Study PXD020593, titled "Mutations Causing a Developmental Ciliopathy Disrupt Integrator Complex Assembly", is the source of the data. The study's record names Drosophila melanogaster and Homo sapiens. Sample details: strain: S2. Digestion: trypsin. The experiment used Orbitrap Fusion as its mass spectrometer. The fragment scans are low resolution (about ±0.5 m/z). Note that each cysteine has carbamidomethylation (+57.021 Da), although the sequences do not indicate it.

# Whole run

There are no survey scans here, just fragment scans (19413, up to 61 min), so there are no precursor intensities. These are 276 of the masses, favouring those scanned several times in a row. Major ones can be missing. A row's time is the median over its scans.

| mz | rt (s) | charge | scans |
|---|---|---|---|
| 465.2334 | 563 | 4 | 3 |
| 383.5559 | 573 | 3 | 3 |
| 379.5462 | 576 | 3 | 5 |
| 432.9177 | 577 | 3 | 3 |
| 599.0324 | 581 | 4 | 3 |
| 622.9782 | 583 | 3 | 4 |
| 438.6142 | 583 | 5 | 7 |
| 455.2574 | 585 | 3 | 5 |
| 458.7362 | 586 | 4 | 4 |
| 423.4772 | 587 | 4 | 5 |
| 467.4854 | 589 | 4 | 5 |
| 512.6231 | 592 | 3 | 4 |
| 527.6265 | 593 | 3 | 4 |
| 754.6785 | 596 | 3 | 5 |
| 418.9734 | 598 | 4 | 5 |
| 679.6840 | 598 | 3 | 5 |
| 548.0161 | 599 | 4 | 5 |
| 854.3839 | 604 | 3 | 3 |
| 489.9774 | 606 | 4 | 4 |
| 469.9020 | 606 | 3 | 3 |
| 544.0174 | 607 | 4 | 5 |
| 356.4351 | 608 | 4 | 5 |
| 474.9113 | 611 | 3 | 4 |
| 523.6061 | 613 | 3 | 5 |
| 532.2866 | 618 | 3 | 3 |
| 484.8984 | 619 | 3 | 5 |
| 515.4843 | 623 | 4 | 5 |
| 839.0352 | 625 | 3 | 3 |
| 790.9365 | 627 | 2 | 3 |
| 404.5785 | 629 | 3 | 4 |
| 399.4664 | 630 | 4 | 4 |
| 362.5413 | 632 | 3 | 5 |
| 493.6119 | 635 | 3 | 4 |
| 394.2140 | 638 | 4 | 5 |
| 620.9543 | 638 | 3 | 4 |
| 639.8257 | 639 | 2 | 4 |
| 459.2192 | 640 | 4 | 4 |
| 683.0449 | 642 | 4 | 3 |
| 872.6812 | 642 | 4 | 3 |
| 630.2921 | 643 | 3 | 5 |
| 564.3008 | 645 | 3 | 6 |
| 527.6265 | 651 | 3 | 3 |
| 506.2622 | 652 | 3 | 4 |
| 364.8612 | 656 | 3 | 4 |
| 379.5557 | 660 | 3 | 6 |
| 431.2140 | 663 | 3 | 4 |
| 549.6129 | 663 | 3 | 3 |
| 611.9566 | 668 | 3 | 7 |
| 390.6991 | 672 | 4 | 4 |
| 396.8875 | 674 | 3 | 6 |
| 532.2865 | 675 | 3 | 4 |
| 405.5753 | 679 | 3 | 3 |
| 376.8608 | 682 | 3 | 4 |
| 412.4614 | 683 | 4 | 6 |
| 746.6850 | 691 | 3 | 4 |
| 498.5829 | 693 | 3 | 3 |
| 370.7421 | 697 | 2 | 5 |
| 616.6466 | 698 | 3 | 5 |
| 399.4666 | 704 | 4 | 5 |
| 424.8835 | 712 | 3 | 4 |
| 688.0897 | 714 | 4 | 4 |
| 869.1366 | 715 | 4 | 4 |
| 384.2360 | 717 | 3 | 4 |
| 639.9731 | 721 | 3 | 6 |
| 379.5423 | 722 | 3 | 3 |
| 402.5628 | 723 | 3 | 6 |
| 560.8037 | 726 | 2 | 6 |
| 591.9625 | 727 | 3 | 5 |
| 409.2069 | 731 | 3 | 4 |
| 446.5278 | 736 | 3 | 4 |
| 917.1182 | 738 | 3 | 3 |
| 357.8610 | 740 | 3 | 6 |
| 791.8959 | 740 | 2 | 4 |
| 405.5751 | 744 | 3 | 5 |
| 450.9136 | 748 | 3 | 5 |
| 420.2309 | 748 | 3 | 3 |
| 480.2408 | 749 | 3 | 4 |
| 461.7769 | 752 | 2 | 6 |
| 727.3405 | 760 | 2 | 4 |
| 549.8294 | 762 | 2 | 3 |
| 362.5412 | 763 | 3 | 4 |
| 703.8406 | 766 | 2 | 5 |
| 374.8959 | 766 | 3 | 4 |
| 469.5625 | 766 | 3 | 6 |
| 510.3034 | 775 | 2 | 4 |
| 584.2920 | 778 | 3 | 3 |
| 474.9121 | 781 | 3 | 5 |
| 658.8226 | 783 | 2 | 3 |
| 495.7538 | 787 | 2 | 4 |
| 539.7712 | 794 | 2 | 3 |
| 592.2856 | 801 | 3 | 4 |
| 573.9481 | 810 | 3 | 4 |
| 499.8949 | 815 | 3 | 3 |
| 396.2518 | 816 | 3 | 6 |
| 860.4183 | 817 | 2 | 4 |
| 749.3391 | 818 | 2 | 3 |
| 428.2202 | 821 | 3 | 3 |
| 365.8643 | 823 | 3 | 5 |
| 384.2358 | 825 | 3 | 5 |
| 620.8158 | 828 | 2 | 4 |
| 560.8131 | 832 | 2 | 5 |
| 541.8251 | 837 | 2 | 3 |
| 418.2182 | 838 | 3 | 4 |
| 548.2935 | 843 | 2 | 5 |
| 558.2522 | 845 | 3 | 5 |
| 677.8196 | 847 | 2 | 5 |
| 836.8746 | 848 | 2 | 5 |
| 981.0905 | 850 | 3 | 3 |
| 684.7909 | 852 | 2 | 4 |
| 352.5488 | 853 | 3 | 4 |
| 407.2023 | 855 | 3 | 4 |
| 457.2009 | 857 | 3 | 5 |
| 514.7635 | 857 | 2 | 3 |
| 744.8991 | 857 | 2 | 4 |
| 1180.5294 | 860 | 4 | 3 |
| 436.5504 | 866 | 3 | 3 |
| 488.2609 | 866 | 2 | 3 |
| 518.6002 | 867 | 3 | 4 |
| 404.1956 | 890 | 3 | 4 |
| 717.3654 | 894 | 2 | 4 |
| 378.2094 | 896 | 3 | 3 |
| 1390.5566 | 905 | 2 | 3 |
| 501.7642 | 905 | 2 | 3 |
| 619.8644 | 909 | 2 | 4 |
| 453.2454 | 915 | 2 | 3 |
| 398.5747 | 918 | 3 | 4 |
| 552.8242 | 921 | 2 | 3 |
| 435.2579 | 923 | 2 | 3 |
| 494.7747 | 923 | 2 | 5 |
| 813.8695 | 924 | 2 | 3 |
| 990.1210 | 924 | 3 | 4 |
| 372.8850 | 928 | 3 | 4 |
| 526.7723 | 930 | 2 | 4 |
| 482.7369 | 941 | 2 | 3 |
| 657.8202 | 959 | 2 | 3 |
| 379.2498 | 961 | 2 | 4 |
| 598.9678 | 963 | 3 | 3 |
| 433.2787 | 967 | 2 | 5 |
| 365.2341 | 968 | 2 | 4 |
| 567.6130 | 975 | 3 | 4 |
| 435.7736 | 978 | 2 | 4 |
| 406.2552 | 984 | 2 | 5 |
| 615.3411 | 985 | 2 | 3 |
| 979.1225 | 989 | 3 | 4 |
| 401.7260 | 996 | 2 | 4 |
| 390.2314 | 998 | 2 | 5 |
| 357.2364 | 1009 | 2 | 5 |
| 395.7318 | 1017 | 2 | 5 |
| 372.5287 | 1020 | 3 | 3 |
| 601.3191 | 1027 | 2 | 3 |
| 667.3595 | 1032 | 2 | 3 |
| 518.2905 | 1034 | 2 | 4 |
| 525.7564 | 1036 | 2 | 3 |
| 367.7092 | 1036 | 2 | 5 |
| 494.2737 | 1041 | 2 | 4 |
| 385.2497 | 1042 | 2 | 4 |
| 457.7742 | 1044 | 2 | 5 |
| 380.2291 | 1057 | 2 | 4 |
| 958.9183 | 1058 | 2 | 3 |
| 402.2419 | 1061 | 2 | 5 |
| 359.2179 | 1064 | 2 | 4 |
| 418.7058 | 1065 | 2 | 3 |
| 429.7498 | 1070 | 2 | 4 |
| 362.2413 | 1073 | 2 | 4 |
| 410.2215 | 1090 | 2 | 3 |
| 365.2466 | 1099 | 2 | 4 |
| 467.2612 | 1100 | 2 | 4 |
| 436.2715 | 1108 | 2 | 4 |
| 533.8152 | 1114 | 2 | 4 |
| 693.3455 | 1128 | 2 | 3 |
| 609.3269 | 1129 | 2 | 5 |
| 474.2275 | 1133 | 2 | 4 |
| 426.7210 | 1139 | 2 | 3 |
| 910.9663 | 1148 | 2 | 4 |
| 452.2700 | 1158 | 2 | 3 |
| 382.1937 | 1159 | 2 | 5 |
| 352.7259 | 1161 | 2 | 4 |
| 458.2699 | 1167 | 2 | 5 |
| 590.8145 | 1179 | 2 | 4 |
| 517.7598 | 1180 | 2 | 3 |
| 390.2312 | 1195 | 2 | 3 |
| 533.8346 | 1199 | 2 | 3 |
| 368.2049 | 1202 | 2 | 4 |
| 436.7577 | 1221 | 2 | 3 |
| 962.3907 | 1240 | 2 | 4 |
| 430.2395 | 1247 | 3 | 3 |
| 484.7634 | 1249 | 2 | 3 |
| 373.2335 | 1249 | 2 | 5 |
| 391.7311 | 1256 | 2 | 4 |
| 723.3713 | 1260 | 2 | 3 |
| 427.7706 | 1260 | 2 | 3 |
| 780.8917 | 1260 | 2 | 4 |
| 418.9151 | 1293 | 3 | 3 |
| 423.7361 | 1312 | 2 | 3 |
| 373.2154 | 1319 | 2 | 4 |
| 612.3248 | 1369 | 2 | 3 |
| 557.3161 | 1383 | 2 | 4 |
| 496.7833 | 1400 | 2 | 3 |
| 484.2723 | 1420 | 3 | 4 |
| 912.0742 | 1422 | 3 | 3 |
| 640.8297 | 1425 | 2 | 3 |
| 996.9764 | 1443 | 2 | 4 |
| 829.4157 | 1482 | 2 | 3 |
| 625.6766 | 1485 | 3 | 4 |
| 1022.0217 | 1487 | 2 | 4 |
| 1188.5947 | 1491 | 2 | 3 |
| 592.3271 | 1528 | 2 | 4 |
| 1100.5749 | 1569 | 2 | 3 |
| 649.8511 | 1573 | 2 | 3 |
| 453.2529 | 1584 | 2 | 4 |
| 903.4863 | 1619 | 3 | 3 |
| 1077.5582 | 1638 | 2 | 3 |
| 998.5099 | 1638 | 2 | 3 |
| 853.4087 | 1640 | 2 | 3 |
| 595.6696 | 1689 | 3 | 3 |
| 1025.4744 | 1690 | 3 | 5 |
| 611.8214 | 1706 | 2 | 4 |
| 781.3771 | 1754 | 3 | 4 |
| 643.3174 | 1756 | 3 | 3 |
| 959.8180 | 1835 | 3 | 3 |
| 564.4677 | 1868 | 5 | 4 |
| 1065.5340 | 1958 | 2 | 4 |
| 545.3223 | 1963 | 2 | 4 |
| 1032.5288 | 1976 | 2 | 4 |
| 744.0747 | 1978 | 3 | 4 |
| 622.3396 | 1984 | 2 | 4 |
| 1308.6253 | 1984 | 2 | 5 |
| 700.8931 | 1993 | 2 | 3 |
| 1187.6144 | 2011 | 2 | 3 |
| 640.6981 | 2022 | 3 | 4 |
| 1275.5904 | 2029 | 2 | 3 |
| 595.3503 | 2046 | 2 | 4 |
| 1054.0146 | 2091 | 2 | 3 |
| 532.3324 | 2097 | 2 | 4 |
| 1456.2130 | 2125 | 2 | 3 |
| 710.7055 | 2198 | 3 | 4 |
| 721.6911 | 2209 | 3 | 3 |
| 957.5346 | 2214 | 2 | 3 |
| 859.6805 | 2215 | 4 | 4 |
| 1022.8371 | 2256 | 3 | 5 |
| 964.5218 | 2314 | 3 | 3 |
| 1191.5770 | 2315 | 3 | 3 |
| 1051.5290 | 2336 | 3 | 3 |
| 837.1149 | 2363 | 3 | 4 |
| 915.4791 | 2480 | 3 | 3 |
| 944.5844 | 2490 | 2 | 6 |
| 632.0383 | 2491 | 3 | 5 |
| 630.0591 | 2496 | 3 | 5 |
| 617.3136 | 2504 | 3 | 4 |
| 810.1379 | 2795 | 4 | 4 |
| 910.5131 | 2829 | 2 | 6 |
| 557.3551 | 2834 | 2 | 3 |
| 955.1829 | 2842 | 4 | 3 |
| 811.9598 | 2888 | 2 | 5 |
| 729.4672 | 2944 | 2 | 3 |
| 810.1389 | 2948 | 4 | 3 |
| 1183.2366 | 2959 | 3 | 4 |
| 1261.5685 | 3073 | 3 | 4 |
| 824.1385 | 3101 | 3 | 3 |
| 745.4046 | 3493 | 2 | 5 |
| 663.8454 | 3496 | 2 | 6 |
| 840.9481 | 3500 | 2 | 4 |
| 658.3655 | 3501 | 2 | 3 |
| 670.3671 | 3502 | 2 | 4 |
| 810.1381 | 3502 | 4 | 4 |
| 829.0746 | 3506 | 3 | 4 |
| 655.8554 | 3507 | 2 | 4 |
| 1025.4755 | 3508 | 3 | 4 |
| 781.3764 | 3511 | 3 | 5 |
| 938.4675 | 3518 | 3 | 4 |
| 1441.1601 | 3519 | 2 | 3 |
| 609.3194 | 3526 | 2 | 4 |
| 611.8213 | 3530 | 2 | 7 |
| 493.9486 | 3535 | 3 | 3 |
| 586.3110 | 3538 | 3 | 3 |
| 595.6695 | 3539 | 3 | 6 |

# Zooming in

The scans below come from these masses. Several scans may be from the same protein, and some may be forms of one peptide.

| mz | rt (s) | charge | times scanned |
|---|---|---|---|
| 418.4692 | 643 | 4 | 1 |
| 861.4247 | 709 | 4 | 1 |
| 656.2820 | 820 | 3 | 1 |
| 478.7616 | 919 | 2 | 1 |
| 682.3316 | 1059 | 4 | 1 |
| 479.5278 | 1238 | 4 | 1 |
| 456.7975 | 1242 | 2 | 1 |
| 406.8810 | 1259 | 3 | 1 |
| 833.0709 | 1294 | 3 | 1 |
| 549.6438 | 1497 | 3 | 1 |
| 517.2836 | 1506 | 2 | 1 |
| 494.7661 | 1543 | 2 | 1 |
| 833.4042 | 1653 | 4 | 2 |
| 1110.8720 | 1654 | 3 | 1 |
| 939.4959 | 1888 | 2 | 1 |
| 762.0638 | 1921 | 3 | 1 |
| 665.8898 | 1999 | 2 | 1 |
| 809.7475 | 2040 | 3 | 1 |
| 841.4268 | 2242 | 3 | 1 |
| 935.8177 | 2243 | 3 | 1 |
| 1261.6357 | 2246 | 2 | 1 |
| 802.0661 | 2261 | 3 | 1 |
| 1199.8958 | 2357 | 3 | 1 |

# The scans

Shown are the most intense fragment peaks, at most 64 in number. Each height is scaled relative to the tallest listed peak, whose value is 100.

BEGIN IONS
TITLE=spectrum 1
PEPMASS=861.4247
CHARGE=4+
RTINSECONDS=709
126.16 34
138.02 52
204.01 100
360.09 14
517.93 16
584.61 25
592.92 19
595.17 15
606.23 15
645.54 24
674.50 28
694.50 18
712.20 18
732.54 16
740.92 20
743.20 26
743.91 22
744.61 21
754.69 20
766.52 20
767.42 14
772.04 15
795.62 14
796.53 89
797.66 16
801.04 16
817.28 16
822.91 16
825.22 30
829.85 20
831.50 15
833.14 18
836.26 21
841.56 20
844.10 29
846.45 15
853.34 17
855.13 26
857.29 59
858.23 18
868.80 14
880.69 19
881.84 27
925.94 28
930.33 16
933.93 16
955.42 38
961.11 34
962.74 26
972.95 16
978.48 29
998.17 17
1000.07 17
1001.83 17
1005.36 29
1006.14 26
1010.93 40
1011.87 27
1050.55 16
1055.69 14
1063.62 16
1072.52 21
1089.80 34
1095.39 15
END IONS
Labelled peaks: y9 (1050.55), y15^2 (831.50), y17^2 +YV (962.74), y18^2 +P (1010.93), y18^3 (674.50), b14^2 (712.20), b21^2 (1089.80), precursor-H2O^4 (857.29)
Sequences that fit:
* AGGENNQEKPKPTAPYVAPIDQSANHTQHTNK (90%)
Source protein: Nuclear pore complex protein Nup153 (Nup153, Q9VXE6)

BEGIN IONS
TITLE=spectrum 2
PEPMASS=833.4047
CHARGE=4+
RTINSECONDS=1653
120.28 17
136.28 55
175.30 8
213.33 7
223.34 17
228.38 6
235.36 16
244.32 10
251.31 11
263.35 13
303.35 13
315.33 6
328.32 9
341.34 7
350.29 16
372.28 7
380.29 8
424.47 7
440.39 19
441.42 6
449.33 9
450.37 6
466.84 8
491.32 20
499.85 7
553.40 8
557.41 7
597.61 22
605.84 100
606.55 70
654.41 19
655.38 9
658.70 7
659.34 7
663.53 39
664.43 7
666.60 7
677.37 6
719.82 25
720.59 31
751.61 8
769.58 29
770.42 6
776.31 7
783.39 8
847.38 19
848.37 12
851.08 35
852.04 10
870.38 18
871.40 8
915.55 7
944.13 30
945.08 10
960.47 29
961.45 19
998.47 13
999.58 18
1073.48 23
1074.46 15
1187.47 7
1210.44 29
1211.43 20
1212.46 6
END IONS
Labelled peaks: y1 +R (175.30), y2 +Q (303.35), y3 +H (440.39), y4 +L (553.40), y5 +T (654.41), y6 +E (783.39), y7 +S (870.38), y8 +Q (998.47), y8^2 (499.85), y9^2 +D (557.41), y10 +P (1210.44), y10^2 (605.84), y11^2 +D (663.53), y12^2 +L (719.82), y13^2 +V (769.58), y14^2 +Y (851.08), y15^2 +E (915.55), y16^2 +G (944.13), b2 +YS (251.31), b7 (776.31), b8 +A (847.38), b8^2 (424.47), b9 +I (960.47), b10 +I (1073.48), b11 +N (1187.47), b14^2 +EQG (751.61), F immonium (120.28), Y immonium (136.28), y3 M+1 (441.42), y5 M+1 (655.38), b8 M+1 (848.37), y7 M+1 (871.40), b9 M+1 (961.45), b10 M+1 (1074.46), y10 M+1 (1211.43)
Sequences that fit:
* YSFAAVHAIINEQGEYVLDPDQSETLHQR (99%)
Source protein: GM01970p (Rrp46, Q95TW1)

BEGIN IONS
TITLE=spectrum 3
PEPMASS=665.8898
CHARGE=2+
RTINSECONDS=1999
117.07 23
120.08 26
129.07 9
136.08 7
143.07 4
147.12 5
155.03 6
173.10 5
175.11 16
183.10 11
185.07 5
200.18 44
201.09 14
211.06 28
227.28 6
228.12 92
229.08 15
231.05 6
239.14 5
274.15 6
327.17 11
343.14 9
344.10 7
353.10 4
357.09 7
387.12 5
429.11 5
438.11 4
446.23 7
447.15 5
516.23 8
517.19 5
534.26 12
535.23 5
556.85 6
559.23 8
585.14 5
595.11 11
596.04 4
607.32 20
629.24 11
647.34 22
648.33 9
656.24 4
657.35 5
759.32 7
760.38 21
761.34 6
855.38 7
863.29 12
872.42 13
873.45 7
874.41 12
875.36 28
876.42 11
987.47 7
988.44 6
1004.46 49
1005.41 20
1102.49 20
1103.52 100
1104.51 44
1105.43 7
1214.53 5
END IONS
Labelled peaks: y1 +R (175.11), y2 +V (274.15), y3 +L (387.12), y4 +F (534.26), y5 +I (647.34), y6 +I (760.38), y7 +D (875.36), y8 +E (1004.46), y9 +V (1103.52), b2 +VQ (228.12), b3 +V (327.17), y4-H2O (516.23), y8-NH3 (987.47), y10-NH3 (1214.53), y10-H2O^2 (607.32), b2-NH3 (211.06), b4-H2O (438.11), a2 (200.18), a6 (656.24), F immonium (120.08), y4 M+1 (535.23), y5 M+1 (648.33), y6 M+1 (761.34), y7 M+1 (876.42), y8 M+1 (1005.41), y9 M+1 (1104.51)
Sequences that fit:
* VQVEDIIFLVR (99%)
Source protein: Transcription initiation factor TFIID subunit 13 (Taf13, Q9VIP1)

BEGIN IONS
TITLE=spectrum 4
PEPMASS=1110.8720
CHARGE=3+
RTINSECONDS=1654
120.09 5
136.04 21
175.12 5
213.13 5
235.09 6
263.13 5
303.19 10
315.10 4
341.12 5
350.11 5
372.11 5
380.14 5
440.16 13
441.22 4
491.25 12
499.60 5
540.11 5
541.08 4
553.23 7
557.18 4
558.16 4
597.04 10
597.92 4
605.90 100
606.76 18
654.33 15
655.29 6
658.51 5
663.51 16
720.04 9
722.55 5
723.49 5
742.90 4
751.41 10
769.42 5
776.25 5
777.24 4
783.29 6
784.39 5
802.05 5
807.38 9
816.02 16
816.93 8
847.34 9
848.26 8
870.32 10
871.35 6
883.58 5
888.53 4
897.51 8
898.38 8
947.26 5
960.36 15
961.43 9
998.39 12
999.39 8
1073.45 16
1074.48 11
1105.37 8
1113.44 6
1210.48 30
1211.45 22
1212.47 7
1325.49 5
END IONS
The same neutral mass as scan 2, at another charge and at about the same time. Shared peaks include scan 2's y7, y8, y9^2, y10, y10^2, y11^2, y12^2 and y13^2.
Labelled peaks: y1 +R (175.12), y2 +Q (303.19), y3 +H (440.16), y4 +L (553.23), y5 +T (654.33), y6 +E (783.29), y7 +S (870.32), y8 +Q (998.39), y9 +D (1113.44), y9^2 (557.18), y10 +P (1210.48), y10^2 (605.90), y11 +D (1325.49), y11^2 (663.51), y12^2 +L (720.04), y13^2 +V (769.42), b5 (540.11), b7 +VH (776.25), b8 +A (847.34), b9 +I (960.36), b10 +I (1073.45), b14^2 (751.41), b15^2 +E (816.02), b16^2 +Y (897.51), b3-H2O (380.14), b15-NH3^2 or b15-H2O^2 (807.38), F immonium (120.09), Y immonium (136.04), y3 M+1 (441.22), y5 M+1 (655.29), y7 M+1 (871.35), b9 M+1 (961.43), y8 M+1 (999.39), b10 M+1 (1074.48), y10 M+1 (1211.45)
Sequences that fit:
* YSFAAVHAIINEQGEYVLDPDQSETLHQR (99%)
Source protein: GM01970p (Rrp46, Q95TW1)

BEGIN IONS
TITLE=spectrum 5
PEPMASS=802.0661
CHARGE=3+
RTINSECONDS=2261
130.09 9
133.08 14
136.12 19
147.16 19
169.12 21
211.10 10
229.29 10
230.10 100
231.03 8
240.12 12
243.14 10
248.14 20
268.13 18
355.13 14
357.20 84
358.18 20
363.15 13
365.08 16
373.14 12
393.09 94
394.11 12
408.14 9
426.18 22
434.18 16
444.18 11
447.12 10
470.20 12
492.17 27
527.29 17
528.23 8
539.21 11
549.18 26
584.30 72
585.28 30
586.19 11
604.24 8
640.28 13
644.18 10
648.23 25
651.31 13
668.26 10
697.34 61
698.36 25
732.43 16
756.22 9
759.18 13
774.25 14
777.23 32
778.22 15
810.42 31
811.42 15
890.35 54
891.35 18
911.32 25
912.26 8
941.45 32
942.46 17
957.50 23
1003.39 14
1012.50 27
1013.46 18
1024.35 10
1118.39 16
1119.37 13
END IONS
Labelled peaks: y1 +K (147.16), y3 +PL (357.20), y4 +L (470.20), y5 +G (527.29), y6 +G (584.30), y7 +I (697.34), y8 +L (810.42), y9 +M (941.45), y10 +A (1012.50), b4 (373.14), b5 +A (444.18), b6 +C (604.24), b8 +AV (774.25), b12^2 (640.28), b14^2 +LA (732.43), b17^2 +MLI (911.32), b20^2 +GGL (1024.35), b8-H2O (756.22), a3 (230.10), y3 M+1 (358.18), y6 M+1 (585.28), y7 M+1 (698.36), y8 M+1 (811.42), y9 M+1 (942.46), y10 M+1 (1013.46)
Sequences that fit:
* GSIDACAVNCACLAMLIGGLPLK (99%)
Source protein: GM01970p (Rrp46, Q95TW1)

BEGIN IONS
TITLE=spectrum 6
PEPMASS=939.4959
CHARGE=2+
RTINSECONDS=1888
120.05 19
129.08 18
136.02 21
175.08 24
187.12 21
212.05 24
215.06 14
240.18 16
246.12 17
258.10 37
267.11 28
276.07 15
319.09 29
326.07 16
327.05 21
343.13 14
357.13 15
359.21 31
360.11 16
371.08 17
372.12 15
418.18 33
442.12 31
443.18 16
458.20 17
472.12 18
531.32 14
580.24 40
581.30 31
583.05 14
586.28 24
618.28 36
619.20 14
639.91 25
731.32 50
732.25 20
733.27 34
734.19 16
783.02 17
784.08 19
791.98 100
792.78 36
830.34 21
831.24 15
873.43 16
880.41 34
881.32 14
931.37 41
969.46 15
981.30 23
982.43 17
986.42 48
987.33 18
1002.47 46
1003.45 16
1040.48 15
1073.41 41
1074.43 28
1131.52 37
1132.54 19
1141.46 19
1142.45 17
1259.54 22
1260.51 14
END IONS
Labelled peaks: y3 +SGR (319.09), y4 +V (418.18), y5 +I (531.32), y6 +S (618.28), y7 +L (731.32), y8 +V (830.34), y9 +T (931.37), y10 +A (1002.47), y11 +E (1131.52), y12 +Q (1259.54), b3 +SST (276.07), b6 +LTE (619.20), y2-NH3 (215.06), b3-H2O (258.10), b4-H2O (371.08), b5-H2O (472.12), y1 or b2 (175.08), y7 M+1 (732.25), y10 M+1 (1003.45), y11 M+1 (1132.54)
Sequences that fit:
* SSTLTEQEATVLSIVSGR (99%)
Source protein: Non-specific lethal 1, isoform M (nsl1, E2QD16)

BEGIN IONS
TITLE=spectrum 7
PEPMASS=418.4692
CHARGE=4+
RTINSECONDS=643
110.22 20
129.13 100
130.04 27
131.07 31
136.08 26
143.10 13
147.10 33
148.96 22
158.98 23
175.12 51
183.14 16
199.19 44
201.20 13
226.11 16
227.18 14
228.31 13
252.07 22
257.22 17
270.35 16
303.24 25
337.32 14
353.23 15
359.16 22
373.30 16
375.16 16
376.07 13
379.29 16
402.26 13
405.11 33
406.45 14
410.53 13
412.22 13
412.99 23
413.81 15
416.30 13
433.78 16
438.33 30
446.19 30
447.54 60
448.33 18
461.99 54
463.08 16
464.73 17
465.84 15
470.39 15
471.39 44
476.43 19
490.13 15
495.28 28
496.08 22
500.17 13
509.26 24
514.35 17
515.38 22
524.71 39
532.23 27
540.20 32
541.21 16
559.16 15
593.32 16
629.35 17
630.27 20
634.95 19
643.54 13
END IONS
Labelled peaks: y1 +R (175.12), y4 +PHM (540.20), y10^2 (593.32), b9^2 (447.54), a2 (199.19), H immonium (110.22)
Sequences that fit:
* IISATGVHNHTPHMR (99%)
Source protein: RT01152p (CG31160, A0AVX5)

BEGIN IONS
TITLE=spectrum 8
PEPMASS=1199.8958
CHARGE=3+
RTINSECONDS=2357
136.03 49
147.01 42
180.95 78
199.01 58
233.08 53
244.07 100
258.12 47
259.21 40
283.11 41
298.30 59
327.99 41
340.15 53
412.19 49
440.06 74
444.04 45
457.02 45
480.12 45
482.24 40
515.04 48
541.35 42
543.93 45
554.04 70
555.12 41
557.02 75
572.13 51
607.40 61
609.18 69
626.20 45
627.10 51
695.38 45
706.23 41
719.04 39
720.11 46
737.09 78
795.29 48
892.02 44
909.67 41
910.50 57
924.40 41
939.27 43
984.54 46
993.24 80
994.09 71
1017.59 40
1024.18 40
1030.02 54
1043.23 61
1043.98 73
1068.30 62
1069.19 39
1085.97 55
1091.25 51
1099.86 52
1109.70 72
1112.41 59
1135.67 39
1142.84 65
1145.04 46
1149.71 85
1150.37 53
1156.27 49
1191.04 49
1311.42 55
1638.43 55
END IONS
Labelled peaks: none made
Sequences that fit: no confident match

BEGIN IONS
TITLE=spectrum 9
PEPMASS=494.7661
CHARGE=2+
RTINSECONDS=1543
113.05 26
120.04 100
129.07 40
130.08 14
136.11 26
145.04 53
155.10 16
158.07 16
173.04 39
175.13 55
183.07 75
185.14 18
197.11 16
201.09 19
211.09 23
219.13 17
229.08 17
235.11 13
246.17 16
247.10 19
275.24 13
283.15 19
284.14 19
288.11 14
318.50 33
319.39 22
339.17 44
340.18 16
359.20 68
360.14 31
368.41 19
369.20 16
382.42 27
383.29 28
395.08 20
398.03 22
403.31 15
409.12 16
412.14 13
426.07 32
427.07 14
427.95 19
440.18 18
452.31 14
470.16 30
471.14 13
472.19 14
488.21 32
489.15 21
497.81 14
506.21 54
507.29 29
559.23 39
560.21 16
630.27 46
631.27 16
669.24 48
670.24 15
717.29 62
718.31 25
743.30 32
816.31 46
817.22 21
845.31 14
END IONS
Labelled peaks: y1 +R (175.13), y2 +L (288.11), y3 +A (359.20), y4 +F (506.21), y5 +Y (669.24), y6 +F (816.31), b2 +TA (173.04), b5 +FYF (630.27), y1-NH3 (158.07), b2-H2O (155.10), a2 (145.04), F immonium (120.04), Y immonium (136.11), b5 M+1 (631.27), y5 M+1 (670.24), y6 M+1 (817.22)
Sequences that fit:
* TAFYFALR (99%)
Source protein: Structural maintenance of chromosomes protein (glu, Q9U6I2)

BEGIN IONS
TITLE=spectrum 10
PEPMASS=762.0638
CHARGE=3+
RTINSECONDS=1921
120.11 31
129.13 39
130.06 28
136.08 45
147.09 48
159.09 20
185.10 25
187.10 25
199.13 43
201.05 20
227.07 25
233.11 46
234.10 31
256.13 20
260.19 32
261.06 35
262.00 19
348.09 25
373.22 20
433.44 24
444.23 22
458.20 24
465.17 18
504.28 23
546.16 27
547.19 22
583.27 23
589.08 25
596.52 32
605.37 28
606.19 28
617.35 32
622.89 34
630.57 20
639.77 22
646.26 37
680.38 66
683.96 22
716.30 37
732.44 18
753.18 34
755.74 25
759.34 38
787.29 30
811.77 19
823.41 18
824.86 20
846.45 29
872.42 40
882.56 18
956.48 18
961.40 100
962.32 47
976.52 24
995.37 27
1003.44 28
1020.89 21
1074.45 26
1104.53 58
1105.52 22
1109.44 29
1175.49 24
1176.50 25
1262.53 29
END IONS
Labelled peaks: y1 +K (147.09), y2 +I (260.19), y3 +L (373.22), y3^2 (187.10), y4 +M (504.28), y5 +I (617.35), y6 +D (732.44), y7 +N (846.45), y8 +D (961.40), y9 +L (1074.45), y10 +T (1175.49), b2 +II (227.07), b4 +TH (465.17), b4^2 (233.11), b7 +PNF (823.41), b11^2 (605.37), y1-H2O (129.13), b9-H2O (976.52), b11-H2O^2 (596.52), b15-H2O^2 (824.86), b18-H2O^2 (1003.44), a2 (199.13), precursor-H2O^3 (755.74), F immonium (120.11), y8 M+1 (962.32)
Sequences that fit:
* IITHPNFNGNTLDNDIMLIK isolated at M+1 (90%)
Source protein: Trypsin (P00761, Sus scrofa), a common contaminant

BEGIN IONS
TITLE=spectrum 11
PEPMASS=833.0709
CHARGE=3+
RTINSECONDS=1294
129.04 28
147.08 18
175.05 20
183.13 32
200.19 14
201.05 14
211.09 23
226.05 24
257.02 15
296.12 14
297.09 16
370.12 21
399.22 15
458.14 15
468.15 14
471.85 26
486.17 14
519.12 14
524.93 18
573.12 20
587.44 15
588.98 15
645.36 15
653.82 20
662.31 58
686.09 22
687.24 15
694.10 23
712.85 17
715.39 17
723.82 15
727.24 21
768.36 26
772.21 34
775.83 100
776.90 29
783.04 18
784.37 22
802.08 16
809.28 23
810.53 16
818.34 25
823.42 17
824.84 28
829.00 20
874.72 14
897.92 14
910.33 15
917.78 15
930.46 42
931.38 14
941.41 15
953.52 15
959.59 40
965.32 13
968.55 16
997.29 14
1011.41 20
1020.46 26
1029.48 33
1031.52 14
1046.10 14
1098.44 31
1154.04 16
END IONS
Labelled peaks: y1 +K (147.08), y7 (809.28), y8 +T (910.33), y9 +T (1011.41), y10 +S (1098.44), y12^2 +PQ (662.31), y13^2 +T (712.85), b4 (486.17), b5 +S (573.12), b6 +I (686.09), b19^2 (1046.10), y1-H2O (129.04), b4-H2O (468.15)
Sequences that fit:
* TQQQSIQQMTPQSTTSSNNFLK (90%)
Source protein: Non-specific lethal 1, isoform M (nsl1, E2QD16)

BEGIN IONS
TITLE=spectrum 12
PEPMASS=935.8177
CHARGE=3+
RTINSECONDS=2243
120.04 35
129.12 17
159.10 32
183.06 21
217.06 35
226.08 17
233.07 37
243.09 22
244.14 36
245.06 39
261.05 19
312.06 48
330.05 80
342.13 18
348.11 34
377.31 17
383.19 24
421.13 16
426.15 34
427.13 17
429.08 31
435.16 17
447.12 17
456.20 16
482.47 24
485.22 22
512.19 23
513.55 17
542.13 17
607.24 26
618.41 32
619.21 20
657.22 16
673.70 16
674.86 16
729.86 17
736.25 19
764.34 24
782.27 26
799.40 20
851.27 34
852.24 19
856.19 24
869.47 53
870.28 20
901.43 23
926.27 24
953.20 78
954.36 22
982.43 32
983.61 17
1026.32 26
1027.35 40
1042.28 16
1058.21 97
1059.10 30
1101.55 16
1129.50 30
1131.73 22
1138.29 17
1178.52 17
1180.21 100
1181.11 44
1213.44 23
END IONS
Labelled peaks: y3 +MVK (377.31), y6 +DIM (736.25), y7 +D (851.27), y7^2 (426.15), y13^2 (729.86), y17^2 (953.20), y19^2 +PL (1058.21), y20^2 +F (1131.73), y21^2 +P (1180.21), b2 +EM (261.05), b3 +S (348.11), b4 +V (447.12), b8 (901.43), b12^2 (674.86), y1-H2O (129.12), b2-H2O (243.09), b3-H2O (330.05), b4-H2O (429.08), a2 (233.07), F immonium (120.04), y7 M+1 (852.24)
Sequences that fit:
* EMSVPFPLPLVHPPAQITDDIMMVK (90%)
Source protein: RE61424p (Dmel\CG1888, Q7JWH6)

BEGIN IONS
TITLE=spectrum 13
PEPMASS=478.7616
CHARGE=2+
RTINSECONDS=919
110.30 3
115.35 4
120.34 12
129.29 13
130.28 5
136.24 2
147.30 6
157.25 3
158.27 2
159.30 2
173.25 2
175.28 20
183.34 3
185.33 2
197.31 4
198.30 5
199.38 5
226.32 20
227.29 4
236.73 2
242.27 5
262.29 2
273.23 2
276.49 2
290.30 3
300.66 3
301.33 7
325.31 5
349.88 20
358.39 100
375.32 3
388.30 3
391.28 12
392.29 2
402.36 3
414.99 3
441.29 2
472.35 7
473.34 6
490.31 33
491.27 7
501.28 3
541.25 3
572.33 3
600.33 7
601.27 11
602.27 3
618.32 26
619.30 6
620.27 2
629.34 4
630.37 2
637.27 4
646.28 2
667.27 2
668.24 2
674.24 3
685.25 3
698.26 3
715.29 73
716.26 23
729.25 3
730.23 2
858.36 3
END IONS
Labelled peaks: y1 +R (175.28), y2 +D (290.30), y3 +T (391.28), y4 +V (490.31), y5 +Q (618.32), y6 +P (715.29), y6^2 (358.39), b2 +AG (129.29), b3 +L (242.27), y1-H2O (157.25), y2-NH3 (273.23), y4-H2O (472.35), y5-H2O (600.33), y5-NH3 (601.27), y3 M+1 (392.29), y4 M+1 (491.27), y5-NH3 M+1 (602.27), y5 M+1 (619.30), y6 M+1 (716.26)
Sequences that fit:
* AGLPQVTDR (99%)
Source protein: GM01970p (Rrp46, Q95TW1)

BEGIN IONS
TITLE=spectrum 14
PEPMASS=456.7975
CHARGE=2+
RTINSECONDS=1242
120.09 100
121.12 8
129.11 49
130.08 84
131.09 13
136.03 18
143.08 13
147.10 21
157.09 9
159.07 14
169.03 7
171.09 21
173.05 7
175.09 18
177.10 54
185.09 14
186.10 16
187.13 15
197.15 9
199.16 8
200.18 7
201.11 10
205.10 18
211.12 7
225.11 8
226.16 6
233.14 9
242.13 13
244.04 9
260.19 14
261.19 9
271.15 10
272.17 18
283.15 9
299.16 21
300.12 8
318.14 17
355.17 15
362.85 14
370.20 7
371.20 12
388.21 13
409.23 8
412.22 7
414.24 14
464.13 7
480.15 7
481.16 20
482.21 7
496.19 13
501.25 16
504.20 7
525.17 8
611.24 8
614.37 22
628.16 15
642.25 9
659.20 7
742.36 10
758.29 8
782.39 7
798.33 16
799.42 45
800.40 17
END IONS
Labelled peaks: y1 +K (147.10), y2 +I (260.19), y3 +Q (388.21), y4 +L (501.25), y5 +L (614.37), y6 +Q (742.36), y7 +G (799.42), b2 +IG (171.09), b3 +Q (299.16), b4 +L (412.22), b5 +L (525.17), y1-H2O (129.11), y1-NH3 (130.08), y2-H2O (242.13), y3-H2O (370.20), y3-NH3 (371.20), y7-NH3 (782.39), a2 (143.08), a3 (271.15), y7 M+1 (800.40)
Sequences that fit:
* IGQLLQIK (99%)
Source protein: RT01152p (CG31160, A0AVX5)

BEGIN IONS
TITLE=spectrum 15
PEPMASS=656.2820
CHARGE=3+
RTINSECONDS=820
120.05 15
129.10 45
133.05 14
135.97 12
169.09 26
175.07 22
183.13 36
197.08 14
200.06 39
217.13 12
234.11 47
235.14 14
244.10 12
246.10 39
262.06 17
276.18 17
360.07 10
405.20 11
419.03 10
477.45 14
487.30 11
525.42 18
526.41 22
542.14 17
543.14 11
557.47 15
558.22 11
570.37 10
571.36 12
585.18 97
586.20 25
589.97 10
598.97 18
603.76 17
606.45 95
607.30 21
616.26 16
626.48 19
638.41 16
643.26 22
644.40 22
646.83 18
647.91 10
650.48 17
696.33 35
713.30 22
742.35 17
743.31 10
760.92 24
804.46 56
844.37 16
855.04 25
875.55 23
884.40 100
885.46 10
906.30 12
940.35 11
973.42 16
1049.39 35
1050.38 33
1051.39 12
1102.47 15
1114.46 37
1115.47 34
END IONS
Labelled peaks: y1 +R (175.07), y2 +A (246.10), y5 +PIE (585.18), y6 +K (713.30), y7 +M (844.37), y8 +E (973.42), y8^2 (487.30), y9 +E (1102.47), y10^2 +E (616.26), y11^2 +C (696.33), y12^2 +E (760.92), y13^2 +S (804.46), y14^2 +C (884.40), b2 +AQ (200.06), b3 +C (360.07), precursor-H2O^3 (650.48), y5 M+1 (586.20)
Sequences that fit:
* AQCSECEEEMKPIEAR (99%)
Source protein: DNA repair protein RAD50 (rad50, Q9W252)

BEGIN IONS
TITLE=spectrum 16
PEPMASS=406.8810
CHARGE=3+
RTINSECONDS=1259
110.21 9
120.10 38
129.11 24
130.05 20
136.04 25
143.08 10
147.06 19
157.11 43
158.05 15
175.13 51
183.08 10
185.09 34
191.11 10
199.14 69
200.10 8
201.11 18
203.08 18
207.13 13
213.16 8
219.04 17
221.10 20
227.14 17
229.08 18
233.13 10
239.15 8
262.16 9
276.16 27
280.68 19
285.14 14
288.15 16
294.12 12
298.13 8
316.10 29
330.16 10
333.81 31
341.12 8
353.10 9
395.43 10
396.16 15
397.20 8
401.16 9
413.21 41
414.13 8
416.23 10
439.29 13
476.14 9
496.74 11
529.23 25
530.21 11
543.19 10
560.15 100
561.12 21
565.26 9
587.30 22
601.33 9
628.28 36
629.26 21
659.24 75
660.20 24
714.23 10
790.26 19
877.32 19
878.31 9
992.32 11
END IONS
Labelled peaks: y1 +R (175.13), y2 +T (276.16), y3 +H (413.21), y3^2 (207.13), y6 +MVF (790.26), y7 +S (877.32), y7^2 (439.29), y8 +D (992.32), y8^2 (496.74), b2 +LL (227.14), y4-NH3 (543.19), a2 (199.14), b5^2 or y4^2 (280.68), y5^2 or b6^2 (330.16), y6^2 or y3-NH3 (396.16), y4 or b5 (560.15), y5 or b6 (659.24), F immonium (120.10), y3 M+1 (414.13), y7 M+1 (878.31)
Sequences that fit:
* LLDSMVFHTR (99%)
Source protein: Membrane-associated protein Hem (Hem, P55162)

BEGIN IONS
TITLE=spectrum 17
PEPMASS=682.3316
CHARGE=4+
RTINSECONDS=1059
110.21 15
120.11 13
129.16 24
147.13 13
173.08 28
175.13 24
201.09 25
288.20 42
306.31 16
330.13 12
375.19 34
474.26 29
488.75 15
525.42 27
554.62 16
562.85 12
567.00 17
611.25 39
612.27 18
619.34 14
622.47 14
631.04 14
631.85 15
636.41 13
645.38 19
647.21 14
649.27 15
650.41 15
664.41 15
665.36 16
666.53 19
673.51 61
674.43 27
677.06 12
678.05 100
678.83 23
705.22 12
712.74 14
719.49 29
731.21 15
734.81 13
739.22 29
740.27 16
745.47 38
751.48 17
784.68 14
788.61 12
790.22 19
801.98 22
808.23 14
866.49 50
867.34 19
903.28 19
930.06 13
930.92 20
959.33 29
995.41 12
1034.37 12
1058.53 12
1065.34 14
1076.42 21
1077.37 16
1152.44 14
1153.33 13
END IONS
Labelled peaks: y1 +R (175.13), y3 +IS (375.19), y4 +V (474.26), y5 +H (611.25), y5^2 (306.31), y6 +Q (739.22), y8 +QQ (995.41), y9^2 +E (562.85), y10^2 +L (619.34), y12^2 +AE (719.49), y18^3 (734.81), b6 (808.23), b8 +QE (1065.34), b9 +S (1152.44), b10^2 +H (645.38), b12^2 +AE (745.47), b13^2 +L (801.98), b14^2 +E (866.49), b17^2 +QQQ (1058.53), precursor-H2O^4 (678.05), H immonium (110.21), y5 M+1 (612.27), y6 M+1 (740.27)
Sequences that fit:
* [-17.0265]-QEQRPWQESHAELEQQQHVISR (99%)
Source protein: Non-specific lethal 1, isoform M (nsl1, E2QD16)

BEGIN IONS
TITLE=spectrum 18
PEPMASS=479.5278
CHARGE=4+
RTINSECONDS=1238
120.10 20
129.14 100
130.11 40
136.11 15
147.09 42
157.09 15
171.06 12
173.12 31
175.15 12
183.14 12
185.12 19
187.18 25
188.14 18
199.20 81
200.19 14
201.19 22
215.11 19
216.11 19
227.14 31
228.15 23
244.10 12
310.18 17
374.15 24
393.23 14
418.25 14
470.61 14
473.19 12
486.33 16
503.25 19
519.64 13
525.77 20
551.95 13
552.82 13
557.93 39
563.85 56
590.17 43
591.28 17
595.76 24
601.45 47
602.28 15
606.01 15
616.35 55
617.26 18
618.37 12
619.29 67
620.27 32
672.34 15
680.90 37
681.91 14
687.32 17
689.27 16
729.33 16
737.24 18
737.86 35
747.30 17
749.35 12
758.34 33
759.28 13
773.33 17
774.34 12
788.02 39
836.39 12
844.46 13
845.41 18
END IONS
Labelled peaks: y1 +K (147.09), y3 +FV (393.23), y5 +PE (619.29), y6 +K (747.30), y10^2 (616.35), y11^2 +E (680.90), y12^2 +L (737.86), y13^2 +T (788.02), y14^3 +N (563.85), y15^3 +L (601.45), b2 +LL (227.14), y1-H2O (129.14), a2 (199.20), F immonium (120.10), y5 M+1 (620.27)
Sequences that fit:
* LLNTLEKDQLKPEFVK (99%)
Source protein: Glutathione S-transferase D5 (GstD5, Q9VG95)

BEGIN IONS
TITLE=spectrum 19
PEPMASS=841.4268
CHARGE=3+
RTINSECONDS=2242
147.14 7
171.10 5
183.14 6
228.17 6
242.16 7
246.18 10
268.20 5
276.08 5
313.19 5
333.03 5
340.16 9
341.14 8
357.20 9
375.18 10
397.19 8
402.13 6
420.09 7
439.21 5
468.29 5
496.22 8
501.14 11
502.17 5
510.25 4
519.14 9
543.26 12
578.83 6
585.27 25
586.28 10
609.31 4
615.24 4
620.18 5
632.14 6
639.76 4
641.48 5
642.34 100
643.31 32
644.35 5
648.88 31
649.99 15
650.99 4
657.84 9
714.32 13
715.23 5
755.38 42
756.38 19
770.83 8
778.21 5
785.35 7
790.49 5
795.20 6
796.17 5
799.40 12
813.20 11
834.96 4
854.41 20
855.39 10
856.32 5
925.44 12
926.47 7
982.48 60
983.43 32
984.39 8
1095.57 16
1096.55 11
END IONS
Labelled peaks: y1 +K (147.14), y2 +V (246.18), y3 +E (375.18), y5 +PI (585.27), y6 +G (642.34), y7 +L (755.38), y8 +V (854.41), y9 +A (925.44), y10 +G (982.48), y11 +I (1095.57), b2 +CD (276.08), b3 +G (333.03), b4 +S (420.09), b5 +V (519.14), b7 +MY (813.20), b10^2 +SQG (543.26), b13^2 +ATG (657.84), b14^2 +L (714.32), b15^2 +I (770.83), b16^2 +G (799.40), y2-H2O (228.17), y3-H2O (357.20), b5-H2O (501.14), b6-H2O (632.14), b7-H2O (795.20), b12-H2O^2 (620.18), b13-H2O^2 (648.88), y5 M+1 (586.28), y6 M+1 (643.31), y7 M+1 (756.38), y9 M+1 (926.47), y10 M+1 (983.43), y11 M+1 (1096.55)
Sequences that fit:
* CDGSVMYSQGATGLIGAVLGPIEVK (99%)
Source protein: GM01970p (Rrp46, Q95TW1)

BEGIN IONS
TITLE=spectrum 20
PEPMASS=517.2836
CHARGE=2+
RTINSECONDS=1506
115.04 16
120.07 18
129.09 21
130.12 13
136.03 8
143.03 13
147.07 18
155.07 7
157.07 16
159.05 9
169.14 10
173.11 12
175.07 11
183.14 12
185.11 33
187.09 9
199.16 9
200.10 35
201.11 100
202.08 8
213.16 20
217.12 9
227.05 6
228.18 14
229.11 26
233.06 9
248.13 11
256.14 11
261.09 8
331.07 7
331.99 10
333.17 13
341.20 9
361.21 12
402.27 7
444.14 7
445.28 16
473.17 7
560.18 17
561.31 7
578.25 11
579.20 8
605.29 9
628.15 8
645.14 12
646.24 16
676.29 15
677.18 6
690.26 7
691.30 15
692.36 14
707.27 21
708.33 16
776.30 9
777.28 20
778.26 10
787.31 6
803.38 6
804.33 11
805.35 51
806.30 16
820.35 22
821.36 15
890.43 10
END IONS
Labelled peaks: y1 +K (147.07), y2 +T (248.13), y3 +I (361.21), y5 +MI (605.29), y6 +A (676.29), y7 +E (805.35), b2 +DI (229.11), b5 +EAM (560.18), y1-H2O (129.09), y7-H2O (787.31), a2 (201.11), b5 M+1 (561.31), y6 M+1 (677.18), y7 M+1 (806.30)
Sequences that fit:
* DIEAMIITK (99%)
Source protein: DNA repair protein RAD50 (rad50, Q9W252)

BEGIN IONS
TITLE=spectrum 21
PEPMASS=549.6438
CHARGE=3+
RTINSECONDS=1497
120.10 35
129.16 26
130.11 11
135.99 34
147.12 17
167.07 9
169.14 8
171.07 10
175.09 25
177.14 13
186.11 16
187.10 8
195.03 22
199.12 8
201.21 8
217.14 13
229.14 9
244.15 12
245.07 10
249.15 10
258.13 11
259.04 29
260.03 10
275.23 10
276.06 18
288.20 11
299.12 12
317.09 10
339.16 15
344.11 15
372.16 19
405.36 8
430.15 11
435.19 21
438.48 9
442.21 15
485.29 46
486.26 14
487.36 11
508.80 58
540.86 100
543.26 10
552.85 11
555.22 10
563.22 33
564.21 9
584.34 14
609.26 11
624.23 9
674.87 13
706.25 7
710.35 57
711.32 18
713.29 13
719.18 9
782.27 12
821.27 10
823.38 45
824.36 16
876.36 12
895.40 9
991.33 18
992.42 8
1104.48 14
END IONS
Labelled peaks: y1 +K (147.12), y2 +K (275.23), y4 +PL (485.29), y5 +V (584.34), y6 +E (713.29), y7 +Y (876.36), y8 +D (991.33), y9 +L (1104.48), y9^2 (552.85), y10^2 +I (609.26), y11^2 +M (674.87), b2 +LG (171.07), b3 +Q (299.12), b4 +M (430.15), b5 +I (543.26), y2-NH3 (258.13), Y immonium (135.99), y4 M+1 (486.26), y8 M+1 (992.42)
Sequences that fit:
* LGQMILDYEVPLKK (99%)
Source protein: Membrane-associated protein Hem (Hem, P55162)

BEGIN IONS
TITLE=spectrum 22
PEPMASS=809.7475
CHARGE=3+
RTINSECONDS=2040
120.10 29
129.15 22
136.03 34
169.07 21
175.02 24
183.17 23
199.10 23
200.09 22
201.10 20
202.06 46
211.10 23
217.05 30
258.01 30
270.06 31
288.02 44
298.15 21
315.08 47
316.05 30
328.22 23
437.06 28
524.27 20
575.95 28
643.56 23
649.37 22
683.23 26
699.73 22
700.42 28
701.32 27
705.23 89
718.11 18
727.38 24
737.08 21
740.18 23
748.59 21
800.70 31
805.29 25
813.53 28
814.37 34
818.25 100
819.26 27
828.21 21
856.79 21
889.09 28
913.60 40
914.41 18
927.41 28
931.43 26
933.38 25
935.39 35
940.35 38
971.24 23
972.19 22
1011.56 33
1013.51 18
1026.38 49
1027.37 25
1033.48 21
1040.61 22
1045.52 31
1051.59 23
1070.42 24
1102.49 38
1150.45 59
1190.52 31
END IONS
Labelled peaks: y1 +R (175.02), y6 (705.23), y7 +I (818.25), y8 +I (931.43), y9 +N (1045.52), y10 +G (1102.49), y20^2 (1070.42), b2 +TD (217.05), b3 +A (288.02), b16^2 (805.29), b2-H2O (199.10), b3-H2O (270.06), a10 (1013.51), F immonium (120.10), y7 M+1 (819.26)
Sequences that fit:
* TDAAALLHTFGNLGNIINASEER (90%)
Source protein: DNA excision repair protein ERCC-1 (Ercc1, Q7KMG7)

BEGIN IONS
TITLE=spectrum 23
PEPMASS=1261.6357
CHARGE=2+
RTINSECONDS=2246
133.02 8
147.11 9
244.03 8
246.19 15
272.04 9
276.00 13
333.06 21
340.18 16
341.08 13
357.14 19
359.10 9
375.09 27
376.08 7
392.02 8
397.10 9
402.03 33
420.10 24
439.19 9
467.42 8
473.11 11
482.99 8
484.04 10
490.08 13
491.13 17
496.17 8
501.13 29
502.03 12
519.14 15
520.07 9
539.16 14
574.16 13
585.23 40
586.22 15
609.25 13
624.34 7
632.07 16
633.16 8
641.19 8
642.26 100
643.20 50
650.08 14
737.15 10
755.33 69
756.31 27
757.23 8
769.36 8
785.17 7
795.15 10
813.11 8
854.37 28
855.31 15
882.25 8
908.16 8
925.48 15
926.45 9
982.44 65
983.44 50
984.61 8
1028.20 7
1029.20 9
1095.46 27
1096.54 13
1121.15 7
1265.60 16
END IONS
Same neutral mass as scan 19, at another charge and at about the same time. The peaks in common include that scan's y2, y3, y5, y6, y7, y8, y9 and y10.
Labelled peaks: y1 +K (147.11), y2 +V (246.19), y3 +E (375.09), y5 +PI (585.23), y6 +G (642.26), y7 +L (755.33), y8 +V (854.37), y9 +A (925.48), y10 +G (982.44), y13 +GLI (1265.60), b2 +CD (276.00), b3 +G (333.06), b4 +S (420.10), b5 +V (519.14), b6 +M (650.08), b7 +Y (813.11), b9 +SQ (1028.20), y3-H2O (357.14), b4-H2O (402.03), b5-H2O (501.13), b6-H2O (632.07), b7-H2O (795.15), b8-H2O (882.25), a1 (133.02), a4 (392.02), a5 (491.13), a7 (785.17), y11 or y22^2 (1095.46), y3 M+1 (376.08), b5-H2O M+1 (502.03), y5 M+1 (586.22), b6-H2O M+1 (633.16), y6 M+1 (643.20), y7 M+1 (756.31), y8 M+1 (855.31), y9 M+1 (926.45), y10 M+1 (983.44)
Sequences that fit:
* CDGSVMYSQGATGLIGAVLGPIEVK (99%)
Source protein: GM01970p (Rrp46, Q95TW1)

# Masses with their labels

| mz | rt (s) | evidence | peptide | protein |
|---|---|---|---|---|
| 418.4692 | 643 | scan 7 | IISATGVHNHTPHMR | RT01152p (A0AVX5) |
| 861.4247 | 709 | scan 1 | AGGENNQEKPKPTAPYVAPIDQSANHTQHTNK | Nup153 |
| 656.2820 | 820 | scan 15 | AQCSECEEEMKPIEAR | rad50 |
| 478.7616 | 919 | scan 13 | AGLPQVTDR | Rrp46 |
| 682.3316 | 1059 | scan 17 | [-17.0265]-QEQRPWQESHAELEQQQHVISR | nsl1 |
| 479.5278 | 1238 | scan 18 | LLNTLEKDQLKPEFVK | GstD5 |
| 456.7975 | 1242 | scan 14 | IGQLLQIK | RT01152p (A0AVX5) |
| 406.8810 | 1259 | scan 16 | LLDSMVFHTR | Hem |
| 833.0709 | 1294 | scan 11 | TQQQSIQQMTPQSTTSSNNFLK | nsl1 |
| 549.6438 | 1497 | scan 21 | LGQMILDYEVPLKK | Hem |
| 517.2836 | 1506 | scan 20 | DIEAMIITK | rad50 |
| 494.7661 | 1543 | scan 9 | TAFYFALR | glu |
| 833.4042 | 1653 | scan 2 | YSFAAVHAIINEQGEYVLDPDQSETLHQR | Rrp46 |
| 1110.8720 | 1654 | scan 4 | YSFAAVHAIINEQGEYVLDPDQSETLHQR | Rrp46 |
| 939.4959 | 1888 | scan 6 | SSTLTEQEATVLSIVSGR | nsl1 |
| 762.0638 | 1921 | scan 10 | IITHPNFNGNTLDNDIMLIK isolated at M+1 | Trypsin (P00761) of Sus scrofa, a contaminant |
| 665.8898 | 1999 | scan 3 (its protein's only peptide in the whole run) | VQVEDIIFLVR | Taf13 (rests on one peptide) |
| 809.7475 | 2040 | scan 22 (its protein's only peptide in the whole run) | TDAAALLHTFGNLGNIINASEER | Ercc1 (rests on one peptide) |
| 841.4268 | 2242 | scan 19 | CDGSVMYSQGATGLIGAVLGPIEVK | Rrp46 |
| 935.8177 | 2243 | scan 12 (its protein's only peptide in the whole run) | EMSVPFPLPLVHPPAQITDDIMMVK | RE61424p (Q7JWH6) (rests on one peptide) |
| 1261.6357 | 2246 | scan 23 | CDGSVMYSQGATGLIGAVLGPIEVK | Rrp46 |
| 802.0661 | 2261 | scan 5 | GSIDACAVNCACLAMLIGGLPLK | Rrp46 |
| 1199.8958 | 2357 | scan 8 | no label | - |

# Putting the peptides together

- Scans 2, 4, 5, 13, 19 and 23: 4 peptides of GM01970p (Rrp46, Q95TW1). These scans cover residues 27-51, 70-78 and 113-164 of its 233 residues.
- Scans 6, 11 and 17: 3 peptides of Non-specific lethal 1, isoform M (nsl1, E2QD16). These scans cover residues 277-298, 385-406 and 451-468 of its 1570 residues.
- Scans 7 and 14: 2 peptides of RT01152p (CG31160, A0AVX5). These scans cover residues 104-111 and 434-448 of its 681 residues.
- Scans 15 and 20: 2 peptides of DNA repair protein RAD50 (rad50, Q9W252). These scans cover residues 246-261 and 406-414 of its 1318 residues.
- Scans 16 and 21: 2 peptides of Membrane-associated protein Hem (Hem, P55162). These scans cover residues 173-186 and 515-524 of its 1126 residues.